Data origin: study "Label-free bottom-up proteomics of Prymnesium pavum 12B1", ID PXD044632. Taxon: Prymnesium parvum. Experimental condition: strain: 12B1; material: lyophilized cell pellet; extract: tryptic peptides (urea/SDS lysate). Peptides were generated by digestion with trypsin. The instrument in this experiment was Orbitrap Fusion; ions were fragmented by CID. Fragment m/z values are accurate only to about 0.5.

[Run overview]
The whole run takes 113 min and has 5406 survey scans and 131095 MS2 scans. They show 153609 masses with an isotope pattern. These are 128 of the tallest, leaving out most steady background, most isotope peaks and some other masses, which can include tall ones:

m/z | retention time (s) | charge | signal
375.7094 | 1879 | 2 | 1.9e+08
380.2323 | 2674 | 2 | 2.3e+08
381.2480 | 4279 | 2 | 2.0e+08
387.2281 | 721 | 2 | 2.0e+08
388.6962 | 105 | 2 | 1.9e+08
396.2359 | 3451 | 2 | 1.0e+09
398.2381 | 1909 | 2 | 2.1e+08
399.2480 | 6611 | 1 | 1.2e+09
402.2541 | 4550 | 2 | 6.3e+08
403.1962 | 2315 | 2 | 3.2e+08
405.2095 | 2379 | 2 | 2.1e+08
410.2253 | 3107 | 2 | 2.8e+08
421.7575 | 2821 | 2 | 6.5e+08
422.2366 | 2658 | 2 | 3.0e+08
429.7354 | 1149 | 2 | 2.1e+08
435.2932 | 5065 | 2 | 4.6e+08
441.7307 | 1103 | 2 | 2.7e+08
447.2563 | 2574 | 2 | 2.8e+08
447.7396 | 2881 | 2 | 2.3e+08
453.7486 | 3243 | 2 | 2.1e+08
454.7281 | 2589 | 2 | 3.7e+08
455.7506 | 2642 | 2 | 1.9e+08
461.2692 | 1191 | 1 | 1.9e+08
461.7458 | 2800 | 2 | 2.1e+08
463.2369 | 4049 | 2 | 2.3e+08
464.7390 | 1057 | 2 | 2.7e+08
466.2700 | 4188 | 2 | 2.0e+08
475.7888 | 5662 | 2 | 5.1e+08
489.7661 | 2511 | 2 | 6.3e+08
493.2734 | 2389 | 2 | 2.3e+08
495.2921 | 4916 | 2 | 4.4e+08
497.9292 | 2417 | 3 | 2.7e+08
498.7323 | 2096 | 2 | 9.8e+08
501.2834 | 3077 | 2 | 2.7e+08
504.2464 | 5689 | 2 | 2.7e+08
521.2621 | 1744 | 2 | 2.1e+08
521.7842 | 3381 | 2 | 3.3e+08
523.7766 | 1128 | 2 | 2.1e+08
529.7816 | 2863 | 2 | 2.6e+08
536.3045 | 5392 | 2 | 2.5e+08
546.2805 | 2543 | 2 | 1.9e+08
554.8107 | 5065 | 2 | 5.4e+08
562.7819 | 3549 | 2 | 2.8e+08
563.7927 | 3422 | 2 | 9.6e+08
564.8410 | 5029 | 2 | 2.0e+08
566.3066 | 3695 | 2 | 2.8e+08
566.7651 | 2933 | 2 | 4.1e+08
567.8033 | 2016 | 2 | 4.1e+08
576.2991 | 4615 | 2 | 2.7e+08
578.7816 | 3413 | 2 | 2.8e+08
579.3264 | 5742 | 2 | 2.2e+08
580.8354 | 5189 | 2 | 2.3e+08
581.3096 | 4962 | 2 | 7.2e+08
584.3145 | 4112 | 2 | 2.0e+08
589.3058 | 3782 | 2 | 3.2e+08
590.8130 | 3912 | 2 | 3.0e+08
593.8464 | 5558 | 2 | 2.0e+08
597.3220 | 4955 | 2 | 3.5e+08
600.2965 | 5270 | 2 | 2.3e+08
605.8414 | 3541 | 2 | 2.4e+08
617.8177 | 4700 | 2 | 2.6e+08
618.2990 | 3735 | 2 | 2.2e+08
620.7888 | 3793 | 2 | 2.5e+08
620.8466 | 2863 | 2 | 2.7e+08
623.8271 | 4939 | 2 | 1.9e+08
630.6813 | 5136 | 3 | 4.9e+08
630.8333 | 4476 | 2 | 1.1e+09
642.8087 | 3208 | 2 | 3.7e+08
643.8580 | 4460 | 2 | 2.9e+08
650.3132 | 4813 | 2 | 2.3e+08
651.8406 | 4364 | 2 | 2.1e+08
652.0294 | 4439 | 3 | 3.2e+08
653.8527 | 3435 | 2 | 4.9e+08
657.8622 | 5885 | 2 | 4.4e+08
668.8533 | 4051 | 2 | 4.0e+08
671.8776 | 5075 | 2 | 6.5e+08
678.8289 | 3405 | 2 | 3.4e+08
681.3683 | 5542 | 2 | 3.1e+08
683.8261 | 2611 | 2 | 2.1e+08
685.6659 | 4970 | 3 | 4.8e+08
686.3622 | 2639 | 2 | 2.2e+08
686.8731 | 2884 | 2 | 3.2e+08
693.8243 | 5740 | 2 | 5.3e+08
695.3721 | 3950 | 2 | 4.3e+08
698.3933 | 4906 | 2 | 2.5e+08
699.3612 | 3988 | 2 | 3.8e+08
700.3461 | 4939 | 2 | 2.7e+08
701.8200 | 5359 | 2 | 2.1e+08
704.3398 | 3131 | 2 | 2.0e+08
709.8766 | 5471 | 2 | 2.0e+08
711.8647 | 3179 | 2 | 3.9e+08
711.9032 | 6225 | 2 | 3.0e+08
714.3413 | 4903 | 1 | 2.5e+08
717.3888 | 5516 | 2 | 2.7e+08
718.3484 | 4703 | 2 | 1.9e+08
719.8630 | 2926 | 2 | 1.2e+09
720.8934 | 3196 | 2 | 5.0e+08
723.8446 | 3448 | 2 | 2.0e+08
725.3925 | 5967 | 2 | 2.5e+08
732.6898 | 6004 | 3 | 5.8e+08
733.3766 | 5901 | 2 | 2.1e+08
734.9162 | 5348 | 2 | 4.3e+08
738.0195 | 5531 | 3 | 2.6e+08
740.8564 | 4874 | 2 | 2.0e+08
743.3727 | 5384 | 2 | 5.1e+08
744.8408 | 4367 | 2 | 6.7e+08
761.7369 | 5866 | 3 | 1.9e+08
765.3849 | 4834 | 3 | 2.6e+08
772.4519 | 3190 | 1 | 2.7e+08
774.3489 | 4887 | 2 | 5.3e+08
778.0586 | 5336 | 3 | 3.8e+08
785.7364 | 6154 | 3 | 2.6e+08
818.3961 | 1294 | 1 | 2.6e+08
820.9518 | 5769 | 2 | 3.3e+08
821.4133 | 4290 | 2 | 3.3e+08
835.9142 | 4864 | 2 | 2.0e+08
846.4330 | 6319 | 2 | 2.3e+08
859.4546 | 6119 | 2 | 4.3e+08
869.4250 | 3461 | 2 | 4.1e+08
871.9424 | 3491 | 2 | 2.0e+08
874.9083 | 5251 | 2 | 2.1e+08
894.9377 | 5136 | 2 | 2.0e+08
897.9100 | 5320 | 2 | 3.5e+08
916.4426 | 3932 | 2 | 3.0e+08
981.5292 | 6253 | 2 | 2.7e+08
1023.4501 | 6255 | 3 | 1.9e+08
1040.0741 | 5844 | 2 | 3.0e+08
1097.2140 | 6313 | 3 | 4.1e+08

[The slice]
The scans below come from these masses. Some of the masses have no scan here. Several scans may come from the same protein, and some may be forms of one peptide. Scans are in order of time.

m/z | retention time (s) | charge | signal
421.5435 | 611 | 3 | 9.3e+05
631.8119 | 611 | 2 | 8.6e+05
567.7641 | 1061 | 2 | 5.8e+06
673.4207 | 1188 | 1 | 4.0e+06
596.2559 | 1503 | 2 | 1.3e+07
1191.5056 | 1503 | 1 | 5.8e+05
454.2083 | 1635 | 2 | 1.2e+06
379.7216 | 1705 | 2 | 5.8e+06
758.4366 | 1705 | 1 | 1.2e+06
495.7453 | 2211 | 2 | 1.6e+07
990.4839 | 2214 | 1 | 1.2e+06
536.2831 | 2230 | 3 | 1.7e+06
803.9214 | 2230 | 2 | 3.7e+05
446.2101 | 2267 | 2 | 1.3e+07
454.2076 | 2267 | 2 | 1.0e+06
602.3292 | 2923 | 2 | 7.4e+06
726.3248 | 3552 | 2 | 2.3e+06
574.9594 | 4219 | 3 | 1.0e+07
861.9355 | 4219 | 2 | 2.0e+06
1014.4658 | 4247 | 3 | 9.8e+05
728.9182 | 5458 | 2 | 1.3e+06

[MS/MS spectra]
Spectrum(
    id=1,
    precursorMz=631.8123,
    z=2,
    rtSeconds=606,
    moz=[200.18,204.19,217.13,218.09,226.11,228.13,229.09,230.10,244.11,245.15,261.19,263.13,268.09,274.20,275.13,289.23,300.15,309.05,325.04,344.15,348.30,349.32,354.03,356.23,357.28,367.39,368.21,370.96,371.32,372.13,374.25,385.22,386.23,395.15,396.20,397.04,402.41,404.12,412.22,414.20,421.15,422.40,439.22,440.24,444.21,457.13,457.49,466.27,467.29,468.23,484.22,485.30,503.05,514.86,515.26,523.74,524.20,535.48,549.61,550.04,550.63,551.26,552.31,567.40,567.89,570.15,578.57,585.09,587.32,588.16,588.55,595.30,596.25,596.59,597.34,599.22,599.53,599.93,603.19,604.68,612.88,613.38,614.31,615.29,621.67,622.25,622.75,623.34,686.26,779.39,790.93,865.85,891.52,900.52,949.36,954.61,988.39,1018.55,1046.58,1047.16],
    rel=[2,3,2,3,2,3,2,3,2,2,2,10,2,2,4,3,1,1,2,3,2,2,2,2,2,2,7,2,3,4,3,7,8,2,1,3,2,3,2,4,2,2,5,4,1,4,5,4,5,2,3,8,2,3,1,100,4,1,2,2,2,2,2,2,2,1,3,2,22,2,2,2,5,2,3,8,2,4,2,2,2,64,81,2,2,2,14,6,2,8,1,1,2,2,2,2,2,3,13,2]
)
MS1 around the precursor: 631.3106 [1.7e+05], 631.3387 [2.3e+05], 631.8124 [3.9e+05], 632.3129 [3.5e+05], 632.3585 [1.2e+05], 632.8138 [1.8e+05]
Ion assignments:
  523.74 y10²⁺
  622.75 precursor-H2O²⁺
  1046.58 y10
  779.39 y7
  386.23 y3-H2O
  275.13 y2
  466.27 b5-H2O
  404.12 y3
  371.32 b4
  484.22 b5
  949.36 y9
  988.39 b10
Candidate sequences:
- SEPGLSNSSEKK - 99%
Protein: Uncharacterized protein (AB1Y20_010296, A0AB34K3Z3)

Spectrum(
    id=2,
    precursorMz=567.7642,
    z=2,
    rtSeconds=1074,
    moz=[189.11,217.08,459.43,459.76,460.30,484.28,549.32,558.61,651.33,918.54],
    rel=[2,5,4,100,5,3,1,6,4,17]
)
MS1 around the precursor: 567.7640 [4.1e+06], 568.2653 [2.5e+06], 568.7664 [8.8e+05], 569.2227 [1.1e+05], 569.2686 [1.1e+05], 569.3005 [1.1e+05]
Against scan 1, this peptide measures about 128.10 Da lighter. Recurring here: scan 1's b5. Shifted by that mass, divided by the ion's charge: that scan's y7 to 651.33 (y6 here), y10 to 918.54 (y9 here), y10²⁺ to 459.76 (y9²⁺ here).
Ion assignments:
  459.76 y9²⁺
  918.54 y9
  558.61 precursor-H2O²⁺
  217.08 b2
  651.33 y6
  484.28 b5
  189.11 a2
Candidate sequences:
- SEPGLSNSSEK - 60%
Protein: Uncharacterized protein (AB1Y20_010296, A0AB34K3Z3), if the peptide is right

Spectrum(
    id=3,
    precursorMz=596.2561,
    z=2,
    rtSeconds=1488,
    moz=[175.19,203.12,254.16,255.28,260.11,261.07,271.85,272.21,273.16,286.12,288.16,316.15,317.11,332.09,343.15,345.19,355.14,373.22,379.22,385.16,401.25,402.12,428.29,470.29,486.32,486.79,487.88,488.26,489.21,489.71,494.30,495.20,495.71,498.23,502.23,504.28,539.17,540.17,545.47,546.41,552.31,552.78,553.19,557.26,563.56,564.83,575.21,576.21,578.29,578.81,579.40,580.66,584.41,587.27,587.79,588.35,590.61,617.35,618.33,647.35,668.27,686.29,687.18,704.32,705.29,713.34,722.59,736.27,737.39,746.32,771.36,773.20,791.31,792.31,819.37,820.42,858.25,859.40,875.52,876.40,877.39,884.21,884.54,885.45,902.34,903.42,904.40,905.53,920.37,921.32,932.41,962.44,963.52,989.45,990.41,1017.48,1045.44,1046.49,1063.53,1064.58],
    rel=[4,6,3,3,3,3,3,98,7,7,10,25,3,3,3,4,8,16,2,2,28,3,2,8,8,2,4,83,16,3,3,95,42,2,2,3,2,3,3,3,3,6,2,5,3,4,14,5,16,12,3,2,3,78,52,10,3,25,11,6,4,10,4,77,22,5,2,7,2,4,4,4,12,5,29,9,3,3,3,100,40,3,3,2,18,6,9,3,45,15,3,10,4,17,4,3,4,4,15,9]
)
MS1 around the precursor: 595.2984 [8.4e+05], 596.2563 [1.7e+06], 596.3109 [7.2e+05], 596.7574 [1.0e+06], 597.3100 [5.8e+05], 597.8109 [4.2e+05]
Ion assignments:
  876.40 y8
  272.21 y2
  495.20 y9²⁺
  488.26 y4 or b5
  587.27 precursor-H2O²⁺
  704.32 y6
  920.37 b9
  877.39 y8+i
  819.37 y7
  401.25 y3
  316.15 b3
  617.35 y5
  705.29 y6+i
  902.34 b9-H2O
  989.45 y9
  373.22 b4
  921.32 b9+i
  575.21 b6
  791.31 b8
  618.33 y5+i
  288.16 a3
  686.29 b7-H2O or y6-H2O
  820.42 y7+i
  470.29 y4-H2O or b5-H2O
  486.32 y9-H2O²⁺
  355.14 b4-H2O
  203.12 b2
  903.42 b9-H2O+i
  792.31 b8+i
  557.26 b6-H2O
  576.21 b6+i
  345.19 a4
  990.41 y9+i
  859.40 y8-NH3
  402.12 y3+i
  254.16 y2-H2O
  1017.48 b10
Candidate sequences:
- SDLGDSESEPR - 99%
Protein: Uncharacterized protein (AB1Y20_010296, A0AB34K3Z3)

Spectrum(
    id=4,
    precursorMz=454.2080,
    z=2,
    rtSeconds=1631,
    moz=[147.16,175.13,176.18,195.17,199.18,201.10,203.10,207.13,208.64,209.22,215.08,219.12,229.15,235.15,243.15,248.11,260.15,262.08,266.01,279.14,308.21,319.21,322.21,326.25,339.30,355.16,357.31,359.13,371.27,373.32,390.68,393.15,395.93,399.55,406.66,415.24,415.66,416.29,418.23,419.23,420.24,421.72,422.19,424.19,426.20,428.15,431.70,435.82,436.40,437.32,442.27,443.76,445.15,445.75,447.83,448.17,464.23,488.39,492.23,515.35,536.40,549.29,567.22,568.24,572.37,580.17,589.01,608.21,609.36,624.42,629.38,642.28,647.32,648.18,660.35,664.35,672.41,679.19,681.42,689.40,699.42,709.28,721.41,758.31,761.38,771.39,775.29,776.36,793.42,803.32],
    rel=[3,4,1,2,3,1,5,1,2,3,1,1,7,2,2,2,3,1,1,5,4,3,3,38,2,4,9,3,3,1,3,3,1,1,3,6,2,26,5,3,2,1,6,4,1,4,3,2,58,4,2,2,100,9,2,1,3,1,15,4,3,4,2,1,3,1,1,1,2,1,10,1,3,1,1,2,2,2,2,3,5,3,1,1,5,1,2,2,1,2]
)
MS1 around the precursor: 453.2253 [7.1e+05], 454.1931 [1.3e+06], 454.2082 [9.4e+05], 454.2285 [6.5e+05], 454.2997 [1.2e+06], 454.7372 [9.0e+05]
Ion assignments:
  445.15 precursor-H2O²⁺
  416.29 y4
  492.23 b4
  629.38 y6
  279.14 b2
  175.13 y1
  515.35 y5
  393.15 b3
  319.21 y3
  464.23 a4
  776.36 y7
Candidate sequences:
- MM(ox)NVPGSR - 55%
- M(ox)MNVPGSR - 45%
Positional isomers that this scan does not fully resolve.
Protein: Uncharacterized protein (AB1Y20_010296, A0AB34K3Z3)

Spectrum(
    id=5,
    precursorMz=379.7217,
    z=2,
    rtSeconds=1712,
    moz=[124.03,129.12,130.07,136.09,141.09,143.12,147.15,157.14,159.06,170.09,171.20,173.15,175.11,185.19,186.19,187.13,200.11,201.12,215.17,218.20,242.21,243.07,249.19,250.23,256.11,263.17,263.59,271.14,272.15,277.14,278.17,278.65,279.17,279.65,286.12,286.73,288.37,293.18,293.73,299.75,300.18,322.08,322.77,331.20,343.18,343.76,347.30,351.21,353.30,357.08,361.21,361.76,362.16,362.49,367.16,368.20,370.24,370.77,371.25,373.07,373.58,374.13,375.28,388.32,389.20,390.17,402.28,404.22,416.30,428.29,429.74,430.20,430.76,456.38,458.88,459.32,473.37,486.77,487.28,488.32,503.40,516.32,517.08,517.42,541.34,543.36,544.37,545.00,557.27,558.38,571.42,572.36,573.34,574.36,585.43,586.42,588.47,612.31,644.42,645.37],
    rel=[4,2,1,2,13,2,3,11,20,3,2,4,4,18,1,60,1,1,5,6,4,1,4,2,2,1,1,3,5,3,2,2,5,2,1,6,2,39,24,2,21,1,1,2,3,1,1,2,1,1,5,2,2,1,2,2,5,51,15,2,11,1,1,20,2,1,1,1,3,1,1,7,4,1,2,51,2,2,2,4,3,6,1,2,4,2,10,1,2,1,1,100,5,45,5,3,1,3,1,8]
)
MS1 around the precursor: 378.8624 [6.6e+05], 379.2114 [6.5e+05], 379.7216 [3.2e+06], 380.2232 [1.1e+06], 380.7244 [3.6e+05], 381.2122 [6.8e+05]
Ion assignments:
  572.36 y6
  187.13 b2
  459.32 y5
  370.77 precursor-H2O²⁺
  300.18 b3
  388.32 y4
  159.06 a2
  218.20 y2
  272.15 a3
  573.34 y6+i
  541.34 b6
  612.31 b7
  147.15 y1
  389.20 y4+i
Candidate sequences:
- GEIAGIAK - 95%
Protein: Uncharacterized protein (AB1Y20_009951, A0AB34K5Z0)

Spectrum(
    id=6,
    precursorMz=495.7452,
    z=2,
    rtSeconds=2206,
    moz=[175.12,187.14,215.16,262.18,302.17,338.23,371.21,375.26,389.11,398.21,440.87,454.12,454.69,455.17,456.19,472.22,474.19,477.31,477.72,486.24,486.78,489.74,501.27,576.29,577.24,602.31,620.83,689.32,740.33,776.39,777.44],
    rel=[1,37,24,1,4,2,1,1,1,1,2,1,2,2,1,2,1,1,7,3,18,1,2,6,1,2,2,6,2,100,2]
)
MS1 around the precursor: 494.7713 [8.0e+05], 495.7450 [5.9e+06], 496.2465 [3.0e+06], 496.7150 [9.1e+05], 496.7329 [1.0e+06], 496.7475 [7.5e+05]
Ion assignments:
  776.39 y6
  187.14 a2
  215.16 b2
  486.78 precursor-H2O²⁺
  689.32 y5
  302.17 b3
  501.27 y3
  602.31 y4
  777.44 y6+i
Candidate sequences:
- TISSTYYR - 99%
Protein: Uncharacterized protein (AB1Y20_010296, A0AB34K3Z3)

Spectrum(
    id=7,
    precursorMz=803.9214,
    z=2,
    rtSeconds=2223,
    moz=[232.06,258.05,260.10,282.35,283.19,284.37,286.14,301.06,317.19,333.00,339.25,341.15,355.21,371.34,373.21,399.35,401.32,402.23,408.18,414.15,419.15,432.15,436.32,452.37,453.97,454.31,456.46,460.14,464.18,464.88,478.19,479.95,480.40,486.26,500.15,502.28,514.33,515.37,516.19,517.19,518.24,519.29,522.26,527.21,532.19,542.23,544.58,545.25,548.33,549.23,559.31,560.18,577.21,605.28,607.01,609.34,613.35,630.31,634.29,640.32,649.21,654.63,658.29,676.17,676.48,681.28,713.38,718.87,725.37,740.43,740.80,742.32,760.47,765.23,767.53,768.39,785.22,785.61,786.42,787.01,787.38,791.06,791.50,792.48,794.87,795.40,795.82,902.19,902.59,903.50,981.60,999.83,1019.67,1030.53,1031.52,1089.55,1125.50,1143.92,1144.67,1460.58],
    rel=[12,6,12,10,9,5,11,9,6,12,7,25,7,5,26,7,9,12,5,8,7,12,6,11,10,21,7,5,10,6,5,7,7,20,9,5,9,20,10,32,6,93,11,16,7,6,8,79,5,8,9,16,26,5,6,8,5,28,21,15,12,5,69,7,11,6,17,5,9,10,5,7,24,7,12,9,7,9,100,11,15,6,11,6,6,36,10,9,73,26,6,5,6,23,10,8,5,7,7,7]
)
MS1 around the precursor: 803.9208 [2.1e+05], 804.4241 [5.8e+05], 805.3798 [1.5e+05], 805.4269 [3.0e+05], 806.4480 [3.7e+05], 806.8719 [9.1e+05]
Ion assignments:
  902.59 y9
  903.50 y9+i
  577.21 b5
  1030.53 y10
  560.18 b5-NH3
  464.18 b4
  1031.52 y10+i
  301.06 b3
  559.31 b5-H2O
  549.23 a5
  785.22 b7-NH3
  1460.58 b14
  794.87 precursor-H2O²⁺
  317.19 y3
  1125.50 y11-H2O
Candidate sequences:
- NGEYLKPSTTAQAVK - 99%
Protein: Fe2OG dioxygenase domain-containing protein (AB1Y20_020652, A0AB34JU30)

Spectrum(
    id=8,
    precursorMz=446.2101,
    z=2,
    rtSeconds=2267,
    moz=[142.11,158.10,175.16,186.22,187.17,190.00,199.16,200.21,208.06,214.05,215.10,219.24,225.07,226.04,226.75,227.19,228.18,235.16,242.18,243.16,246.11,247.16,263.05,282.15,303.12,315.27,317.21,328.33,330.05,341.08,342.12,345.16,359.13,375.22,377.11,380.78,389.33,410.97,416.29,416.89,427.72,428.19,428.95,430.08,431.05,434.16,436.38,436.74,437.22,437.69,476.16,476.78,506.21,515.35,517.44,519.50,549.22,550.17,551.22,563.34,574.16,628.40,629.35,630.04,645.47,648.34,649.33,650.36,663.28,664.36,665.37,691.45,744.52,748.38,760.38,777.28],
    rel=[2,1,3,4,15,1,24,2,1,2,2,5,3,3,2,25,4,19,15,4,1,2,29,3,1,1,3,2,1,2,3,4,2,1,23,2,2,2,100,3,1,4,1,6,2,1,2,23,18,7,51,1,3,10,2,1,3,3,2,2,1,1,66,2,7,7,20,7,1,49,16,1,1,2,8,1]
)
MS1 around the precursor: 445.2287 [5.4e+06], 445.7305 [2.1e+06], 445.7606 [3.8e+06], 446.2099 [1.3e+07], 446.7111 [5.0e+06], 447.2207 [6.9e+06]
Ion assignments:
  416.29 y4
  629.35 y6
  476.16 b4
  263.05 b2
  377.11 b3
  235.16 a2
  437.22 precursor-H2O²⁺
  515.35 y5
  760.38 y7
  175.16 y1
  380.78 y7²⁺
Candidate sequences:
- MMNVPGSR - 99%
Protein: Uncharacterized protein (AB1Y20_010296, A0AB34K3Z3)

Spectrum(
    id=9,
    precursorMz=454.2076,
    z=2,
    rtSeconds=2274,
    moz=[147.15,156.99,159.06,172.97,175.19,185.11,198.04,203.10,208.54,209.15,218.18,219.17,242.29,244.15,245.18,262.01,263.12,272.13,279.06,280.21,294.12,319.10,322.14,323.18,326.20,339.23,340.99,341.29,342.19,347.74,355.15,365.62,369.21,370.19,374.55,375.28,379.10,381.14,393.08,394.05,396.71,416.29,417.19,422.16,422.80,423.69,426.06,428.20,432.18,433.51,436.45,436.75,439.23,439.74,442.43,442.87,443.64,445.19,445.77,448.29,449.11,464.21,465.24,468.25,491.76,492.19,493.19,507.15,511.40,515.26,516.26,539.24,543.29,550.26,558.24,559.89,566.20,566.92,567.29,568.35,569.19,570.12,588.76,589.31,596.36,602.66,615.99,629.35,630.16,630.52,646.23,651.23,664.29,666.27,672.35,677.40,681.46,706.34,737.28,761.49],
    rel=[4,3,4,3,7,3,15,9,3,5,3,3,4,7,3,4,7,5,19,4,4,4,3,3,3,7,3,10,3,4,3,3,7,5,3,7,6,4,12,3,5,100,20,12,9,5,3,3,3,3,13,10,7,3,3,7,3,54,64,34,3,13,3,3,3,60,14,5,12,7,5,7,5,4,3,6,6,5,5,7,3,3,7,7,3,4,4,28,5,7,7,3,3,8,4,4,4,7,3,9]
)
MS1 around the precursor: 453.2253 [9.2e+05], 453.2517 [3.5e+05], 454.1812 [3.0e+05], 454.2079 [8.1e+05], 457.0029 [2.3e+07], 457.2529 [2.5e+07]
Relative to scan 8, this peptide measures about 16.00 Da heavier. The peaks in common include that scan's y1, y4, y5 and y6. Moved by the same mass: scan 8's b2 to 279.06, b3 to 393.08, b4 to 492.19.
Ion assignments:
  416.29 y4
  492.19 b4
  445.19 precursor-H2O²⁺
  629.35 y6
  417.19 y4+i
  279.06 b2
  493.19 b4+i
  464.21 a4
  393.08 b3
  515.26 y5
  589.31 b5
  244.15 y2-H2O
  646.23 b6
  175.19 y1
  630.16 y6+i
  319.10 y3
  394.05 b3+i
Candidate sequences:
- M(ox)MNVPGSR - 80%
- MM(ox)NVPGSR - 15%
Positional isomers that this scan does not fully resolve.
Protein: Uncharacterized protein (AB1Y20_010296, A0AB34K3Z3)

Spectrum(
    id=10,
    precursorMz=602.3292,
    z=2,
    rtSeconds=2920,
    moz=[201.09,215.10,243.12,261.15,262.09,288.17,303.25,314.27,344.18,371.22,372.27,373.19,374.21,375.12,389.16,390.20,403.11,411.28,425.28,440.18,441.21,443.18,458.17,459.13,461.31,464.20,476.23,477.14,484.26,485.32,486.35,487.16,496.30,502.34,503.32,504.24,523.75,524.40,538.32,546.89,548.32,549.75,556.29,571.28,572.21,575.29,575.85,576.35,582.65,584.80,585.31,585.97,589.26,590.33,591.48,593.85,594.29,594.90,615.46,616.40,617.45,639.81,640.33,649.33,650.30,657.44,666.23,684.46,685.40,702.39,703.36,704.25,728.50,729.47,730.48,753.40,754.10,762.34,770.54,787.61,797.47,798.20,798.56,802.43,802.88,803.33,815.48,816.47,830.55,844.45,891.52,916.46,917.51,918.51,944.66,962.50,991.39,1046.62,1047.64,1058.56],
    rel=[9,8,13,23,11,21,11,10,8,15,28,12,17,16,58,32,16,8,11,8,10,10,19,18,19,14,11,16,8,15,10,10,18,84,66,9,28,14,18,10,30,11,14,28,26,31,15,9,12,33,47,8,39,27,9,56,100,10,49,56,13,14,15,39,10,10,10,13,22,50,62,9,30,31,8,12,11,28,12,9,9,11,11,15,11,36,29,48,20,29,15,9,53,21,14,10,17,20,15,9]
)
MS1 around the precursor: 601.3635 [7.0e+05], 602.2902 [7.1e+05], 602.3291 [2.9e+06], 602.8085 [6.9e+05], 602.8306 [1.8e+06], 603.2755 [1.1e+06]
Ion assignments:
  594.29 precursor-NH3²⁺
  502.34 b4
  389.16 b3
  702.39 y6
  615.46 b5
  589.26 y5
  815.48 y7
  762.34 b6
  685.40 y6-NH3
  288.17 y2
  538.32 y9²⁺
  371.22 b3-H2O
  485.32 b4-NH3
  425.28 y4-NH3
  962.50 y8
  916.46 b8
  1058.56 y9-NH3
  484.26 b4-H2O
Candidate sequences:
- QLM(ox)LLM(ox)PGIR - 65%
- QLM(ox)LLMP(ox)GIR - 30%
Positional isomers that this scan does not fully resolve.
Protein: TIR domain-containing protein (AB1Y20_013780, A0AB34IGS7)

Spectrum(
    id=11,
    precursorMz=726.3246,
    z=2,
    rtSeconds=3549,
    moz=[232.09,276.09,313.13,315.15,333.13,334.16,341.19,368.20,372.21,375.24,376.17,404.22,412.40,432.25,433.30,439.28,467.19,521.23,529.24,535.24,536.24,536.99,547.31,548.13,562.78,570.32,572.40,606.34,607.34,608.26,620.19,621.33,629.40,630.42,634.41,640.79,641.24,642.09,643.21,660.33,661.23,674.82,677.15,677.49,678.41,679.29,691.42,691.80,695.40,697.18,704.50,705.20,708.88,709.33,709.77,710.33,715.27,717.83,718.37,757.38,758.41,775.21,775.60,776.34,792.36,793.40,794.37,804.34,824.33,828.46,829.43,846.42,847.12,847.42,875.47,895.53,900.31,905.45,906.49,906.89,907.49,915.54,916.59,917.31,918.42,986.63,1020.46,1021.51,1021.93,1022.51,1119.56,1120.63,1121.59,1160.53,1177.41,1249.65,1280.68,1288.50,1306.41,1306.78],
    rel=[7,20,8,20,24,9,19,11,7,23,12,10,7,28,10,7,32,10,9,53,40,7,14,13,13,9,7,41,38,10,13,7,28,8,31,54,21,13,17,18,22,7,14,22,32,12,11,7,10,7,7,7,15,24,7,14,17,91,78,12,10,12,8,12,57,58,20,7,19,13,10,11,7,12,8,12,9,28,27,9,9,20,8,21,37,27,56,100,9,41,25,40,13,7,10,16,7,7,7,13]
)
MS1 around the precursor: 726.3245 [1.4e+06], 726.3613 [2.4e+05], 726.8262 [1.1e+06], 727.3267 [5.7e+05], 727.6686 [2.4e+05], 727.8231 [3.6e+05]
Ion assignments:
  792.36 y7
  1020.46 y9
  535.24 y4
  606.34 y5
  905.45 y8
  432.25 b4
  1119.56 y10
  333.13 b3
  375.24 y3
  917.31 b9
  315.15 b3-H2O
  276.09 y2
  660.33 b6
  547.31 b5
  828.46 b8-H2O
  757.38 b7-H2O
  846.42 b8
  404.22 a4
  433.30 b4+i
  529.24 b5-H2O
  1288.50 b12-NH3
Candidate sequences:
- ATC(cam)VDLDAAC(cam)VEK - 99%
Protein: Fe2OG dioxygenase domain-containing protein (AB1Y20_020652, A0AB34JU30)

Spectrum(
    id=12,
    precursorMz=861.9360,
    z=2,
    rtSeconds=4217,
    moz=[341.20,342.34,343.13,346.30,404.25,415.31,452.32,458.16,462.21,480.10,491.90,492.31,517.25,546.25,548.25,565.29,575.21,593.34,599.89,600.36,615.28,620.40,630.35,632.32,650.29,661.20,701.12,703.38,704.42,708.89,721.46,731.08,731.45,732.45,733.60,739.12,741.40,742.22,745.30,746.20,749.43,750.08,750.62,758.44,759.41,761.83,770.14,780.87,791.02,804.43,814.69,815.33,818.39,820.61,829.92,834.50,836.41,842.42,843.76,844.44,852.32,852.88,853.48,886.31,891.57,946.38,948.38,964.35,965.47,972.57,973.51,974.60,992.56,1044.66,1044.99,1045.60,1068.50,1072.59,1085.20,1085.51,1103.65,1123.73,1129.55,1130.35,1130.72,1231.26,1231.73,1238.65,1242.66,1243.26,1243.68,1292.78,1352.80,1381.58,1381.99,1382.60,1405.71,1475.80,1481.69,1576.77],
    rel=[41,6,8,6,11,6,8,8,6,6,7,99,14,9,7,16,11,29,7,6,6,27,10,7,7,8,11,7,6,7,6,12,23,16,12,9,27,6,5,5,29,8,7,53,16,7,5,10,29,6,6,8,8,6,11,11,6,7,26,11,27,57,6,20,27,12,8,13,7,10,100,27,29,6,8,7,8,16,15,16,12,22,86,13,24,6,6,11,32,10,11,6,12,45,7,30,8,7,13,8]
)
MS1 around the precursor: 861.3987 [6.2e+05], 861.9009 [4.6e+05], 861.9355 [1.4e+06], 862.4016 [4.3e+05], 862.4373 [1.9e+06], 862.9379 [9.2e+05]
Ion assignments:
  973.51 b10-NH3
  492.31 y4
  852.88 precursor-H2O²⁺
  791.02 y14²⁺
  992.56 y9
  891.57 y8
  741.40 y13²⁺
  620.40 y5
  731.45 b7
  1123.73 y10
  1085.51 b11-H2O
  1481.69 y13
  1352.80 y12
  1103.65 b11
  834.50 y7
  1238.65 y11
  815.33 b8-NH3
  343.13 a4
  1576.77 b15
  703.38 a7
  1475.80 b14
  1231.73 b12
  600.36 b6
  804.43 a8
Candidate sequences:
- AAVENDMTGTLKPFTK - 99%
Protein: Uncharacterized protein (AB1Y20_009951, A0AB34K5Z0)

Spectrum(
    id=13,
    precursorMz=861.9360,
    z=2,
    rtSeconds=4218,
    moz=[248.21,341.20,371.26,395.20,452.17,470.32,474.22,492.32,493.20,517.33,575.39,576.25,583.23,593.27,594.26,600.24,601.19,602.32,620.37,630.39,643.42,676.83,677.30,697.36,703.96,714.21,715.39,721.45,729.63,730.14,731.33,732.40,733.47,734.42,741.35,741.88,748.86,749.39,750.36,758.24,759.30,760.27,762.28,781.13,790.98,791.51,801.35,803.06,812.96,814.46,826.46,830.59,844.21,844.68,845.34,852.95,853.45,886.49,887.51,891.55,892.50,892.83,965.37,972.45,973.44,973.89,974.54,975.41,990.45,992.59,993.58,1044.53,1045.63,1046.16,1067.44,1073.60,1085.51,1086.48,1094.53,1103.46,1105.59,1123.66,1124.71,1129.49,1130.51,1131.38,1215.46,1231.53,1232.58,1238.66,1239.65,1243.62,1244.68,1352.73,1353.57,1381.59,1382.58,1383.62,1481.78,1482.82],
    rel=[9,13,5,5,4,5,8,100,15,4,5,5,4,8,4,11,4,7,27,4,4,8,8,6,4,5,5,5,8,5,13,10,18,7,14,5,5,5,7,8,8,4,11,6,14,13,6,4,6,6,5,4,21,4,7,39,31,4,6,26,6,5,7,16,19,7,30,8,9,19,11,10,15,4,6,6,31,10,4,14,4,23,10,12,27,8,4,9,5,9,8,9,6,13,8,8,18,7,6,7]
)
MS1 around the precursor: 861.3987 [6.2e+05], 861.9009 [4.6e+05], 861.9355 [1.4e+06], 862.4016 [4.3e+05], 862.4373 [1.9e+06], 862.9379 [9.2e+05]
The same precursor as scan 12 and at about the same time. Recurring here: that scan's y8, y9, y10, y11, y12, y13, y13²⁺ and y14²⁺.
Ion assignments:
  492.32 y4
  852.95 precursor-H2O²⁺
  1085.51 b11-H2O
  974.54 y9-H2O
  620.37 y5
  891.55 y8
  1123.66 y10
  992.59 y9
  973.44 b10-NH3
  733.47 y6
  972.45 b10-H2O
  493.20 y4+i
  790.98 y14²⁺
  1103.46 b11
  741.35 y13²⁺
  731.33 b7
  1352.73 y12
  600.24 b6
  993.58 y9+i
  1124.71 y10+i
  248.21 y2
  1238.66 y11
  1231.53 b12
  990.45 b10
  676.83 y12²⁺
  1239.65 y11+i
  474.22 y4-H2O
  975.41 y9-H2O+i
  1353.57 y12+i
  602.32 y5-H2O
  734.42 y6+i
  892.50 y8+i
  1481.78 y13
  814.46 b8-H2O
  395.20 y3
  1232.58 b12+i
  714.21 b7-NH3
  826.46 y15²⁺
  371.26 b4
  583.23 b6-NH3
  601.19 b6+i
  1105.59 y10-H2O
Candidate sequences:
- AAVENDMTGTLKPFTK - 99%
Protein: Uncharacterized protein (AB1Y20_009951, A0AB34K5Z0)

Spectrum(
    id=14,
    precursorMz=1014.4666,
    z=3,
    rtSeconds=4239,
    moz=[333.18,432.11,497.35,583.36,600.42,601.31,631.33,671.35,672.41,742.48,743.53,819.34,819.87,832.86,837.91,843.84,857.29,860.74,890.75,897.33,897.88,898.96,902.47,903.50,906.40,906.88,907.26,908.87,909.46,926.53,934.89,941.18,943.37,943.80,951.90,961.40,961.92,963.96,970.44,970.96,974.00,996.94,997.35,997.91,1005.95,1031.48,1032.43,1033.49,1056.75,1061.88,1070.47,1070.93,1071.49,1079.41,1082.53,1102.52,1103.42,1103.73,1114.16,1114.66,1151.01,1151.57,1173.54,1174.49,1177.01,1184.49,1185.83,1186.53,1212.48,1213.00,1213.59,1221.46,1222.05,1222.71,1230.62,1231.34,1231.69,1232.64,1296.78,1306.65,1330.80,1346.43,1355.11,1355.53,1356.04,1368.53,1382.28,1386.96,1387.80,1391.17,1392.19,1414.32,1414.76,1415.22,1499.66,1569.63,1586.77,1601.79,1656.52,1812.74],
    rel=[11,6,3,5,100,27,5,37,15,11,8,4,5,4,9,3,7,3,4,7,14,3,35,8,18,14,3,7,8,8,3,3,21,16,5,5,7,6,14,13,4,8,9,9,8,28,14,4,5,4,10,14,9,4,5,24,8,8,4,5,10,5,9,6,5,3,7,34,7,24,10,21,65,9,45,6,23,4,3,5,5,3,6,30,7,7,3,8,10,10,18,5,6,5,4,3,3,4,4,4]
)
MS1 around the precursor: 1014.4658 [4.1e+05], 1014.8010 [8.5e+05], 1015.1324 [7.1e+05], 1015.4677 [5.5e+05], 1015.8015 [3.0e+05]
Ion assignments:
  600.42 y6
  1230.62 y13
  671.35 y7
  902.47 y9
  1355.53 b29²⁺
  1031.48 y10
  601.31 y6+i
  1213.00 b26-NH3²⁺ or b26-H2O²⁺
  1102.52 y11
  943.37 y30³⁺
  1221.46 b26²⁺
  906.40 b19²⁺
  672.41 y7+i
  1070.93 b23²⁺
  897.88 b19-NH3²⁺ or b19-H2O²⁺
  970.44 b21²⁺
  1032.43 y10+i
  333.18 y3
  742.48 y8
  1213.59 y13-NH3
  1173.54 y12
  837.91 y18²⁺
  903.50 y9+i
  996.94 b22-H2O²⁺
  1005.95 b22²⁺
  1103.42 y11+i
  908.87 y20²⁺
  1174.49 y12+i
  1177.01 b25-H2O²⁺
  1414.32 y30²⁺
  583.36 y6-NH3
  934.89 b20²⁺
Candidate sequences:
- TLPGADRPAC(cam)ADAAGC(cam)AGVGAAEC(cam)AAPAVASR - 99%
Protein: Fe2OG dioxygenase domain-containing protein (AB1Y20_020652, A0AB34JU30)

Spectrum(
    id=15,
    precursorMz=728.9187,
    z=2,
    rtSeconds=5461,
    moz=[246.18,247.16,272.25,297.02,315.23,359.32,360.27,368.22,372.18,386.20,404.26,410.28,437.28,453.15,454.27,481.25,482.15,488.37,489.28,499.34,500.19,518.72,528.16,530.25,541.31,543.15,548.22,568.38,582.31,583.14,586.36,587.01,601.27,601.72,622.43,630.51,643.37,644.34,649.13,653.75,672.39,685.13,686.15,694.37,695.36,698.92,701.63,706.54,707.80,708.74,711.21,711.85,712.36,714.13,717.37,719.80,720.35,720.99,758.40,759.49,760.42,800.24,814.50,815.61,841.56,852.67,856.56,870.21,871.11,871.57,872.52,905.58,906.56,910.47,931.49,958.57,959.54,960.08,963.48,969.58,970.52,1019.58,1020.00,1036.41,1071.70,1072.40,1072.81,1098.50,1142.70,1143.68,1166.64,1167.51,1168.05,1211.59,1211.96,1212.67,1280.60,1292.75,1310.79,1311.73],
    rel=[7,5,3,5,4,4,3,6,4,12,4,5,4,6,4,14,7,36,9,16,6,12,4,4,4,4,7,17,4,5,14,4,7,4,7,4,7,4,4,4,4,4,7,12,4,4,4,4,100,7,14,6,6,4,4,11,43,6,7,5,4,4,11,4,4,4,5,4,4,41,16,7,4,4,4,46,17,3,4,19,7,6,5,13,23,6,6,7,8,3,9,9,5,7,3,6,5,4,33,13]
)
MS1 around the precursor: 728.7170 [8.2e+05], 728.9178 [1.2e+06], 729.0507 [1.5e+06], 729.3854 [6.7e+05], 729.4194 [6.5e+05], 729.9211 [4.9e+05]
Ion assignments:
  958.57 y9
  720.35 precursor-H2O²⁺
  871.57 y8
  488.37 y4
  1310.79 b14
  1071.70 y10
  969.58 b11
  568.38 b7-H2O
  959.54 y9+i
  499.34 b6
  872.52 y8+i
  481.25 b6-H2O
  586.36 b7
  1311.73 b14+i
  386.20 b5
  814.50 y7
  489.28 y4+i
  1142.70 y11
  643.37 b8
  246.18 y2
  970.52 b11+i
  368.22 b5-H2O
  500.19 b6+i
  856.56 b10
  315.23 b4
  359.32 y3
  644.34 b8+i
  815.61 y7+i
  1292.75 b14-H2O
  1143.68 y11+i
Candidate sequences:
- AAATALSGNVLEIVK - 99%
Protein: Uncharacterized protein (AB1Y20_000385, A0AB34K7Z0)

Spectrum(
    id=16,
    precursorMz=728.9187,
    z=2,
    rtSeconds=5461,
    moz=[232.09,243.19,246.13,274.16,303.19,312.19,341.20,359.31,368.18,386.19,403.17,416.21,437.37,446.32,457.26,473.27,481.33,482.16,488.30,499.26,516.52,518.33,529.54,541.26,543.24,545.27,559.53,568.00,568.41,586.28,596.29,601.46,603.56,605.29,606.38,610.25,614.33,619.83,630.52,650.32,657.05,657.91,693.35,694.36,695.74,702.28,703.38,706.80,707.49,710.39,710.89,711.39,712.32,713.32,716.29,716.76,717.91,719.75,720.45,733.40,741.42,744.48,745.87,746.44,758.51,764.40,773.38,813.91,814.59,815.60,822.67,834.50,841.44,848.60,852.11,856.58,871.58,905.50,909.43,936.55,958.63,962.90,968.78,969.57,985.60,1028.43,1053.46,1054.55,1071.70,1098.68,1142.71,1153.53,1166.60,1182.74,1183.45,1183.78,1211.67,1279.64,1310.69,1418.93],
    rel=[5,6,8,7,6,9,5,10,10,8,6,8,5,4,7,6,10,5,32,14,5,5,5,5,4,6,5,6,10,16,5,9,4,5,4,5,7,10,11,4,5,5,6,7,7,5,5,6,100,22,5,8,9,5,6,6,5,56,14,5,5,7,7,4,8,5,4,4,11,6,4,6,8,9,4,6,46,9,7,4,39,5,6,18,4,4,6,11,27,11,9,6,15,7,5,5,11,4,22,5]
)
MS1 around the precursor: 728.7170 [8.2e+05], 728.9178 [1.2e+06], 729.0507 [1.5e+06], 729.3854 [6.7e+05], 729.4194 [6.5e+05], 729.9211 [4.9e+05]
The same precursor as scan 15 and at about the same time. Recurring here: scan 15's y2, y3, y4, y7, y8, y9, y10 and y11.
Ion assignments:
  719.75 precursor-H2O²⁺
  871.58 y8
  958.63 y9
  488.30 y4
  1071.70 y10
  1310.69 b14
  969.57 b11
  586.28 b7
  499.26 b6
  814.59 y7
  1098.68 b12
  1211.67 b13
  568.41 b7-H2O
  368.18 b5-H2O
  359.31 y3
  481.33 b6-H2O
  601.46 y5
  1142.71 y11
  246.13 y2
  386.19 b5
  856.58 b10
  815.60 y7+i
Candidate sequences:
- AAATALSGNVLEIVK - 99%
Protein: Uncharacterized protein (AB1Y20_000385, A0AB34K7Z0)

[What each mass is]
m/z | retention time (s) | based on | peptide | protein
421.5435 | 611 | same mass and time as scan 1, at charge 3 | SEPGLSNSSEKK | Uncharacterized protein (A0AB34K3Z3)
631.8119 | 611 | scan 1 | SEPGLSNSSEKK | Uncharacterized protein (A0AB34K3Z3)
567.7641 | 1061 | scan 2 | SEPGLSNSSEK (uncertain) | Uncharacterized protein (A0AB34K3Z3), if the peptide is right
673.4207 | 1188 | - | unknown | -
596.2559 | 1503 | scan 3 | SDLGDSESEPR | Uncharacterized protein (A0AB34K3Z3)
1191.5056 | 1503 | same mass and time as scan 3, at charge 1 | SDLGDSESEPR | Uncharacterized protein (A0AB34K3Z3)
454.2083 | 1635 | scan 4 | MM(ox)NVPGSR (site uncertain) | Uncharacterized protein (A0AB34K3Z3)
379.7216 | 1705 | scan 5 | GEIAGIAK | Uncharacterized protein (A0AB34K5Z0)
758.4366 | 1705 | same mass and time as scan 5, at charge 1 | GEIAGIAK | Uncharacterized protein (A0AB34K5Z0)
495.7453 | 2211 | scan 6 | TISSTYYR | Uncharacterized protein (A0AB34K3Z3)
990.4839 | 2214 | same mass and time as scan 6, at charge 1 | TISSTYYR | Uncharacterized protein (A0AB34K3Z3)
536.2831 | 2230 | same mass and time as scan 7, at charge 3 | NGEYLKPSTTAQAVK | Fe2OG dioxygenase domain-containing protein (A0AB34JU30)
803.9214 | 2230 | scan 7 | NGEYLKPSTTAQAVK | Fe2OG dioxygenase domain-containing protein (A0AB34JU30)
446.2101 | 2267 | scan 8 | MMNVPGSR | Uncharacterized protein (A0AB34K3Z3)
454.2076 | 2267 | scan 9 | M(ox)MNVPGSR (site uncertain) | Uncharacterized protein (A0AB34K3Z3)
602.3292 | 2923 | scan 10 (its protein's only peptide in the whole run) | QLM(ox)LLM(ox)PGIR (site uncertain) | TIR domain-containing protein (A0AB34IGS7) (rests on one peptide)
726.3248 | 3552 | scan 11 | ATC(cam)VDLDAAC(cam)VEK | Fe2OG dioxygenase domain-containing protein (A0AB34JU30)
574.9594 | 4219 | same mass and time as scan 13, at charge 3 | AAVENDMTGTLKPFTK | Uncharacterized protein (A0AB34K5Z0)
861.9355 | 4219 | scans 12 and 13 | AAVENDMTGTLKPFTK | Uncharacterized protein (A0AB34K5Z0)
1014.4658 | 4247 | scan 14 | TLPGADRPAC(cam)ADAAGC(cam)AGVGAAEC(cam)AAPAVASR | Fe2OG dioxygenase domain-containing protein (A0AB34JU30)
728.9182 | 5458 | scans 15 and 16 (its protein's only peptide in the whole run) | AAATALSGNVLEIVK | Uncharacterized protein (A0AB34K7Z0) (rests on one peptide)

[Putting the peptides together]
- Scans 1, 3, 4, 6, 8 and 9: 4 peptides of Uncharacterized protein (AB1Y20_010296, A0AB34K3Z3). These scans cover residues 84-91, 135-145 and 191-210 of its 213 residues. Scan 2 may belong here too.
- Scans 5, 12 and 13: 2 peptides of Uncharacterized protein (AB1Y20_009951, A0AB34K5Z0). These scans cover residues 287-310 of its 323 residues.
- Scans 7, 11 and 14: 3 peptides of Fe2OG dioxygenase domain-containing protein (AB1Y20_020652, A0AB34JU30). These scans cover residues 75-106, 114-126 and 218-232 of its 417 residues.